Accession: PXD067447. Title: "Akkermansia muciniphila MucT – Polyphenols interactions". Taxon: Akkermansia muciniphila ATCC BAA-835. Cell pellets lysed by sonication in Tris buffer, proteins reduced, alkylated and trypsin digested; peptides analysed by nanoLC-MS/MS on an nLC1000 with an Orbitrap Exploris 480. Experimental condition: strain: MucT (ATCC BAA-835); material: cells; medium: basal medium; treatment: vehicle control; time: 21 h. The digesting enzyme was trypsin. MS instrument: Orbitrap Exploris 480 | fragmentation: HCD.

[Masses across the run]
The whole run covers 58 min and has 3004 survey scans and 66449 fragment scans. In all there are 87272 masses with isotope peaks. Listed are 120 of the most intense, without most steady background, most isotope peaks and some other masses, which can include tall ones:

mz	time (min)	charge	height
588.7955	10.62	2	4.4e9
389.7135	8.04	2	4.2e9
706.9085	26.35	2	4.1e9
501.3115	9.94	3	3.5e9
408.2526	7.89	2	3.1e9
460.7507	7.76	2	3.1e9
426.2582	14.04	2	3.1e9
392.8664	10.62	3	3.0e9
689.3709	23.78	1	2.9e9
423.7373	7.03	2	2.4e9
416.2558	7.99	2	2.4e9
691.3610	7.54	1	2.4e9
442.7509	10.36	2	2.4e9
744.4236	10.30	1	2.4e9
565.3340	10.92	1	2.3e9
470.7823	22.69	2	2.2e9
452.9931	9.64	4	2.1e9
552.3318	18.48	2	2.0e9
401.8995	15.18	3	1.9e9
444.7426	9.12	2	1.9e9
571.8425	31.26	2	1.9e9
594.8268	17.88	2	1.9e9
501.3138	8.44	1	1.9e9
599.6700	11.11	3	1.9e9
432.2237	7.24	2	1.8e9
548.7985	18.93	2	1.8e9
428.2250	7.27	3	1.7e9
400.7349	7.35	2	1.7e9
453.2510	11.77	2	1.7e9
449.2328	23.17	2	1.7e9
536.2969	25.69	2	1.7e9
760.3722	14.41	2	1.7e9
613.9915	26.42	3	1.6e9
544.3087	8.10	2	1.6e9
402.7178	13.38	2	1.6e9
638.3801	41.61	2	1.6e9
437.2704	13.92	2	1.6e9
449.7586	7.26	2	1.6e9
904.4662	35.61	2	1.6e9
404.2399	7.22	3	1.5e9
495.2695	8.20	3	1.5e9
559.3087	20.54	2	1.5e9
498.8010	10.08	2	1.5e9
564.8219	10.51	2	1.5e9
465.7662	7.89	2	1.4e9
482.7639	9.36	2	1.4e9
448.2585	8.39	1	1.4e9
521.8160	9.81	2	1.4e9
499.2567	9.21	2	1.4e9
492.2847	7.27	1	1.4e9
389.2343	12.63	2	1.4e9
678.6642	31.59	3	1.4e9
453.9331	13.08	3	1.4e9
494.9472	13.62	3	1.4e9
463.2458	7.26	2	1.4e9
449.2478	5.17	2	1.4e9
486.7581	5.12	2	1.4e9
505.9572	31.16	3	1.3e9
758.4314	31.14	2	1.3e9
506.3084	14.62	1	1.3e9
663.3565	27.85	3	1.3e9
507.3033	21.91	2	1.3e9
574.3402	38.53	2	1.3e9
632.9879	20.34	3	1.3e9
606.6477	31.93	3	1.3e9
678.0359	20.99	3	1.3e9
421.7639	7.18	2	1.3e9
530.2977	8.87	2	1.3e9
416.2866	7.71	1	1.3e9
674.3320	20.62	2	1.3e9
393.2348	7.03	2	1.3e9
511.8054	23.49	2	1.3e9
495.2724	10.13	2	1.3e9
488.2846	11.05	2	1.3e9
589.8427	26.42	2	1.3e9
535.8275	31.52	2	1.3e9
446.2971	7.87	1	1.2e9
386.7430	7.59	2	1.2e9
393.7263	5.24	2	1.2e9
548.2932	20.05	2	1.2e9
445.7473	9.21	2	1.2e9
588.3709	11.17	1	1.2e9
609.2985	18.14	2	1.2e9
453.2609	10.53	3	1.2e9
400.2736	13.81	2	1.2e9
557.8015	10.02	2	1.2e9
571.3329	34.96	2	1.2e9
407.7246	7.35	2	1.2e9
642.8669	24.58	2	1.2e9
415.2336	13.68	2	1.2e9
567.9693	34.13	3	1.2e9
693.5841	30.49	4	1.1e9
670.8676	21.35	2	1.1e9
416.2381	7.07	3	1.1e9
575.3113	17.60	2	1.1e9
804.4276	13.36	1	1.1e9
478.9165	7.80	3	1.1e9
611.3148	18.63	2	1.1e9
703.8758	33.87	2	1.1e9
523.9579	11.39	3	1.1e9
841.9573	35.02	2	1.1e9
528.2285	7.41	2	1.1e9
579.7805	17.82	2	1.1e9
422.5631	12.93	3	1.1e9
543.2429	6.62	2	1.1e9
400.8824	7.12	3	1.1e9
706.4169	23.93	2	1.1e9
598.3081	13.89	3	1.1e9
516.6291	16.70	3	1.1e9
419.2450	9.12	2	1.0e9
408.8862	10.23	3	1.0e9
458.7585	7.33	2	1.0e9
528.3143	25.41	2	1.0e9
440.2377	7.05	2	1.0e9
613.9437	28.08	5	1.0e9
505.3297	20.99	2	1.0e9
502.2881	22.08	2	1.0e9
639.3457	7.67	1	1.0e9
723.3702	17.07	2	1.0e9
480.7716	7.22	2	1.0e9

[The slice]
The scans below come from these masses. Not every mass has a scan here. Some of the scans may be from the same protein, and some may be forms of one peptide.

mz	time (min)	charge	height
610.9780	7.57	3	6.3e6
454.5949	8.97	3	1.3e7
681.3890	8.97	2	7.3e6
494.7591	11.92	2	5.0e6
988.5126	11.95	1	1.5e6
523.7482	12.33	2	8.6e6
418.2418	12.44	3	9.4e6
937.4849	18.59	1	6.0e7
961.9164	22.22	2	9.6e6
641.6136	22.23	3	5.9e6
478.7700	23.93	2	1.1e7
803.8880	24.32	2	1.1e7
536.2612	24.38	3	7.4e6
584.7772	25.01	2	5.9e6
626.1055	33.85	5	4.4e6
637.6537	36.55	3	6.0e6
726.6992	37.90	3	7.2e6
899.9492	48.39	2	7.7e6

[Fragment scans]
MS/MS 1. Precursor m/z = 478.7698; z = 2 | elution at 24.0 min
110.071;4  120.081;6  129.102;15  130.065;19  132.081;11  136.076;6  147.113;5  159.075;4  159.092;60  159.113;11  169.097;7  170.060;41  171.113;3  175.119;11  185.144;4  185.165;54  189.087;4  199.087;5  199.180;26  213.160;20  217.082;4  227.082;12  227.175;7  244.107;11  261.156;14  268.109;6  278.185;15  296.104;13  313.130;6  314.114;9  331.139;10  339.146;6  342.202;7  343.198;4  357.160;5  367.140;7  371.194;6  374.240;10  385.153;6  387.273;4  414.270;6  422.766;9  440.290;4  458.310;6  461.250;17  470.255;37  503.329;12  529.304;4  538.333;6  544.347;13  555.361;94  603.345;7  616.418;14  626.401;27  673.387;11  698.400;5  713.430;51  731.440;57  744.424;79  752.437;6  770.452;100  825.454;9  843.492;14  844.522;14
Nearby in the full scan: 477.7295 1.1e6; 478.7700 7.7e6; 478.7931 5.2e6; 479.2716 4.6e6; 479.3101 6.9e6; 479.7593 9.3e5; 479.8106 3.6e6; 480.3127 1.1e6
Leading candidate: WGSAPALVR
Estimated confidence: 99%
From: Glycoside hydrolase family 2 sugar binding (Amuc_0539, B2UP07)
Ion assignments: 159.075 -> int(SA), 159.092 -> immonium W, 169.097 -> int(AP), 175.119 -> y1, 244.107 -> b2, 278.185 -> y5++, 313.130 -> b3-H2O, 331.139 -> b3, 387.273 -> y3, 458.310 -> y4, 470.255 -> precursor-NH3++, 538.333 -> y5-NH3, 555.361 -> y5, 626.401 -> y6, 713.430 -> y7, 752.437 -> y8-H2O, 770.452 -> y8
Probable co-eluting peptide: LVAEGLIGGK, 2+, precursor 478.79. Ions: 147.113 -> y1, 213.160 -> b2, 261.156 -> y3, 374.240 -> y4, 544.347 -> y6, 673.387 -> y7, 744.424 -> y8, 843.492 -> y9

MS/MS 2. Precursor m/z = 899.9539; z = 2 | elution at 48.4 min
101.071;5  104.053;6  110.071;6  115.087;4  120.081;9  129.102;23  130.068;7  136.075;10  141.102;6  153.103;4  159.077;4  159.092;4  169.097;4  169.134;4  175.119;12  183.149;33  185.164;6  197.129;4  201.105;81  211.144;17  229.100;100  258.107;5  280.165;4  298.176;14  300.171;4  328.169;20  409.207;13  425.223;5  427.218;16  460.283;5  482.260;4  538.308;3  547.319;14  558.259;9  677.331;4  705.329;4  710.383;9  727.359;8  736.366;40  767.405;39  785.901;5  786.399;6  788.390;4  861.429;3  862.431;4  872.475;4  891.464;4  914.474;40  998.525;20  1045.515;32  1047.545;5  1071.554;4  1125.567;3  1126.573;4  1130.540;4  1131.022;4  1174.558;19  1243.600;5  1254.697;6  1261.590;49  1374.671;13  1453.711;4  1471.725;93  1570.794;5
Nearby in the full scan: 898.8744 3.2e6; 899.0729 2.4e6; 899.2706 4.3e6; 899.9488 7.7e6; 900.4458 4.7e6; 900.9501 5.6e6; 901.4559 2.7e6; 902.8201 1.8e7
Leading candidate: no reliable match

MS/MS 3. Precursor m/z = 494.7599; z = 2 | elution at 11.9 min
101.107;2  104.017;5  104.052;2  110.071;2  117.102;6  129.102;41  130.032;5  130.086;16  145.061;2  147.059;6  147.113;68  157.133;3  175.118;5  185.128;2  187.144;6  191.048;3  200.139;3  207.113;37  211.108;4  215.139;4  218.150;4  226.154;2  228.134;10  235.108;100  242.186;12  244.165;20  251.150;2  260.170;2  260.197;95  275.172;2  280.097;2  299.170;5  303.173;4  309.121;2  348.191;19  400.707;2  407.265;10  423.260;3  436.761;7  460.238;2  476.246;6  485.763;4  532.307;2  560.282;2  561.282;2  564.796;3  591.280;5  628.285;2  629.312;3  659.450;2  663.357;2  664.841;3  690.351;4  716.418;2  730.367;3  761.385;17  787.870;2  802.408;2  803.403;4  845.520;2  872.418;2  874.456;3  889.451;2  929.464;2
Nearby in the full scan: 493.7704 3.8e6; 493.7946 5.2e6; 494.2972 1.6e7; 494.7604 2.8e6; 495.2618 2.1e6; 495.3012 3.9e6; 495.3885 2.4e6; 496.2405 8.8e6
Leading candidate: VQAVMTDPK
Estimated confidence: 99%
From: Glycoside hydrolase family 2 sugar binding (Amuc_0539, B2UP07)
Ion assignments: 101.107 -> immonium K, 104.052 -> immonium M, 129.102 -> y1-H2O, 130.086 -> y1-NH3, 147.113 -> y1, 200.139 -> a2, 211.108 -> b2-NH3, 226.154 -> y2-H2O, 228.134 -> b2, 244.165 -> y2, 299.170 -> b3, 460.238 -> y4, 591.280 -> y5, 690.351 -> y6, 761.385 -> y7, 872.418 -> y8-NH3, 889.451 -> y8

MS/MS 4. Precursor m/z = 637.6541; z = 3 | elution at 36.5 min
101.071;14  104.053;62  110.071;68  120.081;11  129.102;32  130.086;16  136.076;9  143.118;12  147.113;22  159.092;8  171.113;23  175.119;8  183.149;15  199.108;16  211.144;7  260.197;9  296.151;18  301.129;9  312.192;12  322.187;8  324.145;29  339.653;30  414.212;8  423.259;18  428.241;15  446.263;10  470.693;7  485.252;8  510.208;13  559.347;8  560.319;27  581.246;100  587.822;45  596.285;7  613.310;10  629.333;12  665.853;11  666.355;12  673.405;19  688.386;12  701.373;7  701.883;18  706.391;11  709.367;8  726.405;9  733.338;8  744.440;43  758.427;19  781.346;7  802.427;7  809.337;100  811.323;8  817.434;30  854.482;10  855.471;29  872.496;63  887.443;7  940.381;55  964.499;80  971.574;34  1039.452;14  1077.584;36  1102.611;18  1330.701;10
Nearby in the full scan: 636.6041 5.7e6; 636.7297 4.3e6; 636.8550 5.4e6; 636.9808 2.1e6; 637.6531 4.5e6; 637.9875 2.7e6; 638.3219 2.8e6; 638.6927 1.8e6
Leading candidate: HWGEAPMMVQALHYLK
Estimated confidence: 99%
From: Glycoside hydrolase family 2 sugar binding (Amuc_0539, B2UP07)
Ion assignments: 101.071 -> immonium Q, 104.053 -> immonium M, 110.071 -> immonium H, 129.102 -> y1-H2O, 130.086 -> y1-NH3, 136.076 -> immonium Y, 147.113 -> y1, 159.092 -> immonium W, 260.197 -> y2, 296.151 -> a2, 301.129 -> int(HY), 322.187 -> int(ALH), 324.145 -> b2, 339.653 -> b6++, 414.212 -> int(LHY), 423.259 -> y3, 428.241 -> y7-NH3++, 470.693 -> b8++, 485.252 -> int(ALHY), 510.208 -> b4, 560.319 -> y4, 581.246 -> b5, 665.853 -> y11++, 666.355 -> y11++ isotope, 673.405 -> y5, 701.373 -> y12++, 744.440 -> y6, 781.346 -> a7, 809.337 -> b7, 855.471 -> y7-NH3, 872.496 -> y7, 887.443 -> y15++, 940.381 -> b8, 971.574 -> y8, 1039.452 -> b9, 1102.611 -> y9, 1330.701 -> y11
Probable co-eluting peptide: TPIFEELGIEK, 2+, precursor 638.35. Ions: 199.108 -> b2, 312.192 -> b3, 446.263 -> y4, 559.347 -> y5, 688.386 -> y6, 817.434 -> y7, 964.499 -> y8, 1077.584 -> y9

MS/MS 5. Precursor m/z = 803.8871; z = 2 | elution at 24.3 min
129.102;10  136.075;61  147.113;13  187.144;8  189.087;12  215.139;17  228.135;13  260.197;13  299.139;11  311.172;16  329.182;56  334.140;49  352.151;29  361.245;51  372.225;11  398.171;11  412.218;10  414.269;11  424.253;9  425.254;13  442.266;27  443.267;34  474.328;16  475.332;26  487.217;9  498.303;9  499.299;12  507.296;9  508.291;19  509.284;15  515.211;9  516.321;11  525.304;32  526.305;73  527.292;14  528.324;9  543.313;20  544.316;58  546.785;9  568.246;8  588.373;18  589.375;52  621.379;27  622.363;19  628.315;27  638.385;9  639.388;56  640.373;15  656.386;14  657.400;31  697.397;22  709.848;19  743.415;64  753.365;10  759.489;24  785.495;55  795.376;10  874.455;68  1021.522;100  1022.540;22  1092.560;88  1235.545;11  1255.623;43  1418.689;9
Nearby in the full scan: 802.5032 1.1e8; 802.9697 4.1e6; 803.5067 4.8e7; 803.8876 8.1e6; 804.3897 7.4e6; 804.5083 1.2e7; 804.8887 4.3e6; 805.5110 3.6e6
Leading candidate: TSYYAFMSQRPQK
Estimated confidence: 99%
From: Glycoside hydrolase family 2 sugar binding (Amuc_0539, B2UP07)
Ion assignments: 129.102 -> y1-H2O, 136.075 -> immonium Y, 147.113 -> y1, 189.087 -> b2, 334.140 -> b3-H2O, 352.151 -> b3, 372.225 -> y3, 398.171 -> int(YYA), 487.217 -> a4, 515.211 -> b4, 528.324 -> y4, 546.785 -> y9++, 568.246 -> b5-H2O, 628.315 -> y10++, 656.386 -> y5, 709.848 -> y11++, 743.415 -> y6, 753.365 -> y12++, 795.376 -> precursor-NH3++, 874.455 -> y7, 1021.522 -> y8, 1092.560 -> y9, 1235.545 -> b10, 1255.623 -> y10, 1418.689 -> y11

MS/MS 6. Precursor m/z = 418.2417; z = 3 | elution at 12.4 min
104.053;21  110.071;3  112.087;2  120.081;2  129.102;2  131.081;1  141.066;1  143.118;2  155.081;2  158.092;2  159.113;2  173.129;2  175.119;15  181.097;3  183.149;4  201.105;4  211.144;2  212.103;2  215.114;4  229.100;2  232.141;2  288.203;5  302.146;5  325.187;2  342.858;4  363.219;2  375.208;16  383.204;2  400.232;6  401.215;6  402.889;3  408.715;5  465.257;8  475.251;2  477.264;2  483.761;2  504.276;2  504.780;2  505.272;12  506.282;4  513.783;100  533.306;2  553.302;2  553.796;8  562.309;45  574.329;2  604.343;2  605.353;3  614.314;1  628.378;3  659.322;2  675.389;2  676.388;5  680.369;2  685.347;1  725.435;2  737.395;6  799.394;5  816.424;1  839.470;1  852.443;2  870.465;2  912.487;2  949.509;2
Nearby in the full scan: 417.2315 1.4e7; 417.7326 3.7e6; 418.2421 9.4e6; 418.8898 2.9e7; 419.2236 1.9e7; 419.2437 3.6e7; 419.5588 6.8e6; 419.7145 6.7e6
Leading candidate: LSVNGGPPVEKR
Estimated confidence: 90%
From: Glycoside hydrolase family 2 sugar binding (Amuc_0539, B2UP07)
Ion assignments: 112.087 -> immonium R-NH3, 158.092 -> y1-NH3, 173.129 -> a2, 175.119 -> y1, 363.219 -> y6++, 477.264 -> y9++, 628.378 -> y5, 725.435 -> y6, 839.470 -> y8

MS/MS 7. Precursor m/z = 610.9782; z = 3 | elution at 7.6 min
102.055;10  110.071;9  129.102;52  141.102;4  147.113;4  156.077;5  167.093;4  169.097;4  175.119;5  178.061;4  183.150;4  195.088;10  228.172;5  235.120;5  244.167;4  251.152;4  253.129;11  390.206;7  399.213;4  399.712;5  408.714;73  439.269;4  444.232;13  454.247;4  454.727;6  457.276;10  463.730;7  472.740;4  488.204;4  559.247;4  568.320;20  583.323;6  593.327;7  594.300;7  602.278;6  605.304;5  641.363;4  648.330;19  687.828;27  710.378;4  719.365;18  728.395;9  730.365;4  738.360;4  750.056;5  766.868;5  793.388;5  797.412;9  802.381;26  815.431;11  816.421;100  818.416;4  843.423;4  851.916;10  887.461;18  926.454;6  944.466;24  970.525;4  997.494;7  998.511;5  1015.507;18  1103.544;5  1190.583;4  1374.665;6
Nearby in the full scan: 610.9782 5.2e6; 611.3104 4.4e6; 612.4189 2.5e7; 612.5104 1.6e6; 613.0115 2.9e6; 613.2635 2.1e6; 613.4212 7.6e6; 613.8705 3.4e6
Leading candidate: KVAGTPSSSEAPASEREK
Estimated confidence: 99%
From: Glycoside hydrolase family 2 sugar binding (Amuc_0539, B2UP07)
Ion assignments: 102.055 -> immonium E, 129.102 -> y1-H2O, 141.102 -> b3-H2O++, 147.113 -> y1, 169.097 -> int(AP), 228.172 -> b2, 399.213 -> b9-H2O++, 399.712 -> y7-H2O++, 408.714 -> y7++, 439.269 -> b5-H2O, 444.232 -> y8++, 457.276 -> b5, 463.730 -> b10-H2O++, 472.740 -> b10++, 605.304 -> precursor-NH3+++, 641.363 -> b7, 648.330 -> y5, 687.828 -> y13++, 710.378 -> b8-H2O, 719.365 -> y6, 728.395 -> b8, 738.360 -> y14++, 766.868 -> y15++, 793.388 -> y16-H2O++, 797.412 -> b9-H2O, 802.381 -> y16++, 815.431 -> b9, 816.421 -> y7, 851.916 -> y17++, 887.461 -> y8, 926.454 -> b10-H2O, 944.466 -> b10, 997.494 -> b11-H2O, 1015.507 -> b11, 1103.544 -> y10, 1190.583 -> y11, 1374.665 -> y13

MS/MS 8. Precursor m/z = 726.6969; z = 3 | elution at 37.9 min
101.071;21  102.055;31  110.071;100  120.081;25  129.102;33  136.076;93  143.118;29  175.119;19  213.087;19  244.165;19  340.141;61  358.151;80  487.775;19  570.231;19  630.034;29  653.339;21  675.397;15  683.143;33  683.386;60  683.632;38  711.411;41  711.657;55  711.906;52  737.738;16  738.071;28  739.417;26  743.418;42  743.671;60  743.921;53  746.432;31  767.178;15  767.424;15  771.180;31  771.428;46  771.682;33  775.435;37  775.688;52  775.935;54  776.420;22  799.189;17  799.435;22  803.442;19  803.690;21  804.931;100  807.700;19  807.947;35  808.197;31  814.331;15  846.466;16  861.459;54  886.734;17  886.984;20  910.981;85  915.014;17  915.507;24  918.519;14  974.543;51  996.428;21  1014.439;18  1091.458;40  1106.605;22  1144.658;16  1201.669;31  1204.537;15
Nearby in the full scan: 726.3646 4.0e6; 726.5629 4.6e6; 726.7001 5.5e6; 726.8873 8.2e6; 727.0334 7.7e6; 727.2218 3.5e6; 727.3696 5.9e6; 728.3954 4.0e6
Leading candidate: GYHPDPFYGGILDAFRQPK
Estimated confidence: 99%
From: Glycoside hydrolase family 2 sugar binding (Amuc_0539, B2UP07)
Ion assignments: 101.071 -> immonium Q, 110.071 -> immonium H, 120.081 -> immonium F, 129.102 -> y1-H2O, 136.076 -> immonium Y, 244.165 -> y2, 340.141 -> b3-H2O, 358.151 -> b3, 487.775 -> y8++, 570.231 -> b5, 653.339 -> y17+++, 675.397 -> y5, 746.432 -> y6, 804.931 -> y14++, 861.459 -> y7, 974.543 -> y8, 1091.458 -> b10, 1144.658 -> y10, 1201.669 -> y11, 1204.537 -> b11

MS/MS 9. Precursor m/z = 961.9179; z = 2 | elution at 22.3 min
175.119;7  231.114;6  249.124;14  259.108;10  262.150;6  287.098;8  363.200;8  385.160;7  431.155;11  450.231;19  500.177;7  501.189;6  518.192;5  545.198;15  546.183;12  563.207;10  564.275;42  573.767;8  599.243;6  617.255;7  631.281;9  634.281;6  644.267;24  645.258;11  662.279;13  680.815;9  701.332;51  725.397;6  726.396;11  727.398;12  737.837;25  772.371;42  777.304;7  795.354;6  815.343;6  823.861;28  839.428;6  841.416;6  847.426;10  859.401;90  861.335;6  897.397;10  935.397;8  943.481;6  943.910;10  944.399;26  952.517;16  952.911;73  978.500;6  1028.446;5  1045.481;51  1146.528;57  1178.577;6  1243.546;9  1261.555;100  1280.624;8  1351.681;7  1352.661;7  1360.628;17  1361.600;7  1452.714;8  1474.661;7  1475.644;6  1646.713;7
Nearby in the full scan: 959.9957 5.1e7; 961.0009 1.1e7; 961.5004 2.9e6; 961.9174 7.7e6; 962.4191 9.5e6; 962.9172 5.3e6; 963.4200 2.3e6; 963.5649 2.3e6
Leading candidate: EFGDNVDTWSAHNSTSR
Estimated confidence: 99%
From: Glycoside hydrolase family 2 sugar binding (Amuc_0539, B2UP07)
Ion assignments: 175.119 -> y1, 249.124 -> a2, 259.108 -> b2-H2O, 262.150 -> y2, 287.098 -> int(GDN), 363.200 -> y3, 431.155 -> b4-H2O, 450.231 -> y4, 545.198 -> b5-H2O, 546.183 -> b5-NH3, 563.207 -> b5, 564.275 -> y5, 573.767 -> y10++, 631.281 -> y11++, 634.281 -> a6, 644.267 -> b6-H2O, 645.258 -> b6-NH3, 662.279 -> b6, 680.815 -> y12++, 701.332 -> y6, 737.837 -> y13++, 772.371 -> y7, 777.304 -> b7, 795.354 -> y14++, 815.343 -> y15-NH3++, 823.861 -> y15++, 859.401 -> y8, 897.397 -> y16++, 952.911 -> precursor-H2O++, 1028.446 -> y9-NH3, 1045.481 -> y9, 1146.528 -> y10, 1243.546 -> y11-H2O, 1261.555 -> y11, 1360.628 -> y12, 1474.661 -> y13, 1646.713 -> y15

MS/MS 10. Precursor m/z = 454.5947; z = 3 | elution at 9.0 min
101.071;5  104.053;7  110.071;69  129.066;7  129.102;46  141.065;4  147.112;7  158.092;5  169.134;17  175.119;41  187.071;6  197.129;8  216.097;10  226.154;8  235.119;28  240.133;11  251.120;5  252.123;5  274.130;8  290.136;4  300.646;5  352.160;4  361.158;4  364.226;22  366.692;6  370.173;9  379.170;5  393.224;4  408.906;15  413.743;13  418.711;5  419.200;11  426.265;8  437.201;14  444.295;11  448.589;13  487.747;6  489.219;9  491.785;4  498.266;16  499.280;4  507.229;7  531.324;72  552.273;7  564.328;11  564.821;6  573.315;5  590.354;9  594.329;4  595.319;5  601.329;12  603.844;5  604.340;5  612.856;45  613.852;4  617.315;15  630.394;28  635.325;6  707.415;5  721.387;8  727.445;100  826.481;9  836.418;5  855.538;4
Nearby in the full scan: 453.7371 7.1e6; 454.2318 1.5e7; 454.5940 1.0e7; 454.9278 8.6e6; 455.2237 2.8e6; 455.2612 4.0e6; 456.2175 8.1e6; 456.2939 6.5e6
Leading candidate: HPGSQKPVSGVIR
Estimated confidence: 99%
From: Glycoside hydrolase family 2 sugar binding (Amuc_0539, B2UP07)
Ion assignments: 101.071 -> immonium Q, 110.071 -> immonium H, 158.092 -> y1-NH3, 169.134 -> int(PV-CO), 175.119 -> y1, 197.129 -> int(PV), 216.097 -> int(SQ), 226.154 -> int(KP), 235.119 -> b2, 274.130 -> b3-H2O, 361.158 -> b4-H2O, 364.226 -> y7++, 366.692 -> b7++, 370.173 -> int(PGSQ), 379.170 -> b4, 408.906 -> y12+++, 444.295 -> y4, 448.589 -> precursor-H2O+++, 489.219 -> b5-H2O, 498.266 -> int(PGSQK), 507.229 -> b5, 531.324 -> y5, 564.328 -> y11++, 594.329 -> b12++, 595.319 -> int(PGSQKP), 604.340 -> y12-NH3++, 612.856 -> y12++, 617.315 -> b6-H2O, 630.394 -> y6, 635.325 -> b6, 727.445 -> y7, 855.538 -> y8

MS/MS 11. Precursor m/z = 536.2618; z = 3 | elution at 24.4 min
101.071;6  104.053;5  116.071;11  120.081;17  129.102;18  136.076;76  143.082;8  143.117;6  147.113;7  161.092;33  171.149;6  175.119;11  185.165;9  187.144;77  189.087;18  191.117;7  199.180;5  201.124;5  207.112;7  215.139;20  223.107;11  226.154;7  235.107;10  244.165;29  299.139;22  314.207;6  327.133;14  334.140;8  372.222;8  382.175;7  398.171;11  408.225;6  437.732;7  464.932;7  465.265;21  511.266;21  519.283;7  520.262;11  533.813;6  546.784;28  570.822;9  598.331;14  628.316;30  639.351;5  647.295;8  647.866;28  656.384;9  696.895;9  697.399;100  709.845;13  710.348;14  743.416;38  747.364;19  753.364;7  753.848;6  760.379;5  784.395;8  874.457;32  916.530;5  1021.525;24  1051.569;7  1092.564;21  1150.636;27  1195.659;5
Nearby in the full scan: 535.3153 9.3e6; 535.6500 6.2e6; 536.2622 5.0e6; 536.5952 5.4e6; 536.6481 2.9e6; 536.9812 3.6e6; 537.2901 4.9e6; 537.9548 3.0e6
The same neutral mass as scan 5, in a different charge state and at about the same time. Shared peaks include that scan's y6, y7, y8, y9, y9++, y10++, y11++ and y12++.
Leading candidate: TSYYAFMSQRPQK
Estimated confidence: 98%
From: Glycoside hydrolase family 2 sugar binding (Amuc_0539, B2UP07)
Ion assignments: 101.071 -> immonium Q, 104.053 -> immonium M, 120.081 -> immonium F, 129.102 -> y1-H2O, 136.076 -> immonium Y, 147.113 -> y1, 161.092 -> a2, 189.087 -> b2, 334.140 -> b3-H2O, 372.222 -> y3, 382.175 -> int(YAF), 398.171 -> int(YYA), 437.732 -> y7++, 511.266 -> y8++, 546.784 -> y9++, 628.316 -> y10++, 639.351 -> y5-NH3, 656.384 -> y5, 709.845 -> y11++, 710.348 -> y11++ isotope, 743.416 -> y6, 753.364 -> y12++, 874.457 -> y7, 1021.525 -> y8, 1092.564 -> y9

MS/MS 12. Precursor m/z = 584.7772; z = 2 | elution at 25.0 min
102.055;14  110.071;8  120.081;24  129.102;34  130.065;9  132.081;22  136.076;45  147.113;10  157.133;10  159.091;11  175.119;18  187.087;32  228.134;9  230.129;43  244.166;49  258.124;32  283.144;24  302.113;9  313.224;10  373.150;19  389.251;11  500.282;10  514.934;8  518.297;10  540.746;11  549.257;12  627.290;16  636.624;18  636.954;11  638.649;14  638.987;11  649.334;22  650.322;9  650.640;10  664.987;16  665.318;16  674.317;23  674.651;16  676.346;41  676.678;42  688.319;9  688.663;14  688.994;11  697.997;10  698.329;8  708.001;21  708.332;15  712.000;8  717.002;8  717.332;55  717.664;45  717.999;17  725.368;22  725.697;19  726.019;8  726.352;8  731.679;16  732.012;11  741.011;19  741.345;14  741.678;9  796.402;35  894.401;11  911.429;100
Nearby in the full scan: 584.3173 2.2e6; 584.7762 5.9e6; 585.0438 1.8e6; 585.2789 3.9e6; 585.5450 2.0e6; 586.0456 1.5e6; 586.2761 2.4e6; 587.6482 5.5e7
Leading candidate: AWDFMENKK
Estimated confidence: 99%
From: Glycoside hydrolase family 2 sugar binding (Amuc_0539, B2UP07)
Ion assignments: 102.055 -> immonium E, 120.081 -> immonium F, 129.102 -> y1-H2O, 147.113 -> y1, 159.091 -> immonium W, 230.129 -> a2, 258.124 -> b2, 373.150 -> b3, 389.251 -> y3, 500.282 -> y4-H2O, 518.297 -> y4, 540.746 -> y8-NH3++, 549.257 -> y8++, 649.334 -> y5, 796.402 -> y6, 894.401 -> y7-NH3, 911.429 -> y7

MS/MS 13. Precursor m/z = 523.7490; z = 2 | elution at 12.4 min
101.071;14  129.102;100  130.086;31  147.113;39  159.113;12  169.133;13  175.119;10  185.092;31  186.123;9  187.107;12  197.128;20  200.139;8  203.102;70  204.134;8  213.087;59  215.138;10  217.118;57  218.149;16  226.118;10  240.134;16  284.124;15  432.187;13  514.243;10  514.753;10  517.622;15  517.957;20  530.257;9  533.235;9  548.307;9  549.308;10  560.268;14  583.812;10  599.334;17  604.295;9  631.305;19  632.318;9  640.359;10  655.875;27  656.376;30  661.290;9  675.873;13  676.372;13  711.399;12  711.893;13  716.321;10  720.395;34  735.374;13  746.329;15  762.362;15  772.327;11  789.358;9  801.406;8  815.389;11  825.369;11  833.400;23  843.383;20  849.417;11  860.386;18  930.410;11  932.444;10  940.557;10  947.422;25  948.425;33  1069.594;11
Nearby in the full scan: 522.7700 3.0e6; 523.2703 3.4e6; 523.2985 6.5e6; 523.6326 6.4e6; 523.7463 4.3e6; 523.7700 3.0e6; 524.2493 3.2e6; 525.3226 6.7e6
Leading candidate: VSAQQTHFE
Estimated confidence: 90%
From: Glycoside hydrolase family 2 sugar binding (Amuc_0539, B2UP07)
Ion assignments: 101.071 -> immonium Q, 159.113 -> a2, 187.107 -> b2, 240.134 -> b3-H2O, 432.187 -> y3, 533.235 -> y4, 661.290 -> y5, 772.327 -> y6-NH3, 789.358 -> y6, 860.386 -> y7, 947.422 -> y8

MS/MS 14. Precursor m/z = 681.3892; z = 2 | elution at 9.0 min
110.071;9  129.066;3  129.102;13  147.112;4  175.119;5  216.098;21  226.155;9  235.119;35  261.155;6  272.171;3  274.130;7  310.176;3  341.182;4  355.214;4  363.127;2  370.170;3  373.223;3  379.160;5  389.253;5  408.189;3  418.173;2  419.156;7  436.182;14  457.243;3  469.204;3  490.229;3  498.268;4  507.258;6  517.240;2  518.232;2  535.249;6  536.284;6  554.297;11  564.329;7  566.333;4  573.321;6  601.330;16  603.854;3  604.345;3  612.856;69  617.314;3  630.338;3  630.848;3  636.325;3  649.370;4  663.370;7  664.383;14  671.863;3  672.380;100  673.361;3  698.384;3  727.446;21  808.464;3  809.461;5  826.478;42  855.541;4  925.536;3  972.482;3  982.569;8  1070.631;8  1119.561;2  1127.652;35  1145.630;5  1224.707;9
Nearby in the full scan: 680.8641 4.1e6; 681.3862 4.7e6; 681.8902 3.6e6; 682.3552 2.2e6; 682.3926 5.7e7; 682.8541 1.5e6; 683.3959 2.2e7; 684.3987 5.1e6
The same neutral mass as scan 10, in a different charge state and at about the same time. Shared peaks include that scan's b2, y1, y7, y8, y11++ and y12++.
Leading candidate: HPGSQKPVSGVIR
Estimated confidence: 99%
From: Glycoside hydrolase family 2 sugar binding (Amuc_0539, B2UP07)
Ion assignments: 110.071 -> immonium H, 175.119 -> y1, 226.155 -> int(KP), 235.119 -> b2, 274.130 -> b3-H2O, 341.182 -> int(PVSG), 370.170 -> int(PGSQ), 498.268 -> int(PGSQK), 564.329 -> y11++, 603.854 -> y12-H2O++, 604.345 -> y12-NH3++, 612.856 -> y12++, 617.314 -> b6-H2O, 672.380 -> precursor-H2O++, 727.446 -> y7, 855.541 -> y8, 1070.631 -> y10, 1127.652 -> y11, 1224.707 -> y12
Probable co-eluting peptide: TNYGVPKPDKNK, 2+, precursor 680.87. Ions: 147.112 -> y1, 216.098 -> b2, 261.155 -> y2, 379.160 -> b3, 389.253 -> y3, 436.182 -> b4, 535.249 -> b5, 601.330 -> y5, 826.478 -> y7, 972.482 -> b9, 982.569 -> y9, 1145.630 -> y10

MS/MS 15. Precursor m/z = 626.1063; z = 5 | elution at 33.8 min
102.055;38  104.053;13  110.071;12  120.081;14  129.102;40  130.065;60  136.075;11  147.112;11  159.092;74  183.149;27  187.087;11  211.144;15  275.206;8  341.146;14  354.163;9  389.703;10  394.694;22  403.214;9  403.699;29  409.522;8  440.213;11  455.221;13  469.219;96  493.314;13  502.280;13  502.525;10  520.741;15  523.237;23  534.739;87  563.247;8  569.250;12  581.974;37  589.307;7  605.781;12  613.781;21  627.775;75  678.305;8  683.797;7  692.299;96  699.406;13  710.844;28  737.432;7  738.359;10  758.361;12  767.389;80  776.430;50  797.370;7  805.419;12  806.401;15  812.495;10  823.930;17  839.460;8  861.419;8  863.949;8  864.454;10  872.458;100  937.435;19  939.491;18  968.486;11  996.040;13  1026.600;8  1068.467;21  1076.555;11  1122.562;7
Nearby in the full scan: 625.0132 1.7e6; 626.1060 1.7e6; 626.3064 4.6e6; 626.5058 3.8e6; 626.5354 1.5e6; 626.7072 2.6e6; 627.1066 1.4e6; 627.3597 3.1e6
Leading candidate: DRNHPSVMMWEPILNETHYPADFAKK
Estimated confidence: 99%
From: Glycoside hydrolase family 2 sugar binding (Amuc_0539, B2UP07)
Ion assignments: 102.055 -> immonium E, 104.053 -> immonium M, 110.071 -> immonium H, 120.081 -> immonium F, 129.102 -> y1-H2O, 136.075 -> immonium Y, 147.112 -> y1, 159.092 -> immonium W, 183.149 -> int(PI-CO), 211.144 -> int(PI), 275.206 -> y2, 354.163 -> b6++, 394.694 -> b7-H2O++, 403.699 -> b7++, 469.219 -> b8++, 493.314 -> y4, 523.237 -> b4, 534.739 -> b9++, 581.974 -> y15+++, 589.307 -> y10++, 627.775 -> b10++, 692.299 -> b11++, 710.844 -> y12++, 767.389 -> y13++, 776.430 -> y7, 797.370 -> b13++, 823.930 -> y14++, 863.949 -> y15-NH3++, 864.454 -> y15-NH3++ isotope, 872.458 -> y15++, 937.435 -> b8, 939.491 -> y8, 1068.467 -> b9, 1076.555 -> y9

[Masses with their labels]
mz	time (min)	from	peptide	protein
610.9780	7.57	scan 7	KVAGTPSSSEAPASEREK	Glycoside hydrolase family 2 sugar binding (B2UP07)
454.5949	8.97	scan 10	HPGSQKPVSGVIR	Glycoside hydrolase family 2 sugar binding (B2UP07)
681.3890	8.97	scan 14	HPGSQKPVSGVIR	Glycoside hydrolase family 2 sugar binding (B2UP07)
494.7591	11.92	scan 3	VQAVMTDPK	Glycoside hydrolase family 2 sugar binding (B2UP07)
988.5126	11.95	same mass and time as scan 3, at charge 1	VQAVMTDPK	Glycoside hydrolase family 2 sugar binding (B2UP07)
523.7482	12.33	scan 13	VSAQQTHFE	Glycoside hydrolase family 2 sugar binding (B2UP07)
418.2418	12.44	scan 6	LSVNGGPPVEKR	Glycoside hydrolase family 2 sugar binding (B2UP07)
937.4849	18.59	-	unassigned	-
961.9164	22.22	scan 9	EFGDNVDTWSAHNSTSR	Glycoside hydrolase family 2 sugar binding (B2UP07)
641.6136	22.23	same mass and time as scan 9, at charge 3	EFGDNVDTWSAHNSTSR	Glycoside hydrolase family 2 sugar binding (B2UP07)
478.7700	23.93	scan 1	WGSAPALVR	Glycoside hydrolase family 2 sugar binding (B2UP07)
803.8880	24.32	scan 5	TSYYAFMSQRPQK	Glycoside hydrolase family 2 sugar binding (B2UP07)
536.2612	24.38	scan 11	TSYYAFMSQRPQK	Glycoside hydrolase family 2 sugar binding (B2UP07)
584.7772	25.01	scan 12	AWDFMENKK	Glycoside hydrolase family 2 sugar binding (B2UP07)
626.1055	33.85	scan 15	DRNHPSVMMWEPILNETHYPADFAKK	Glycoside hydrolase family 2 sugar binding (B2UP07)
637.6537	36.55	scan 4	HWGEAPMMVQALHYLK	Glycoside hydrolase family 2 sugar binding (B2UP07)
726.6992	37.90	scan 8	GYHPDPFYGGILDAFRQPK	Glycoside hydrolase family 2 sugar binding (B2UP07)
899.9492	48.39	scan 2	unassigned	-

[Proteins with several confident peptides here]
- Scans 1, 3, 4, 5, 6, 7, 8, 9, 10, 11, 12, 13, 14 and 15: 12 peptides of Glycoside hydrolase family 2 sugar binding (Amuc_0539, B2UP07). These scans cover residues 264-272, 453-478, 535-551, 555-570, 602-633, 669-680, 698-706, 809-817, 833-845, 867-884 and 905-913 of its 913 residues.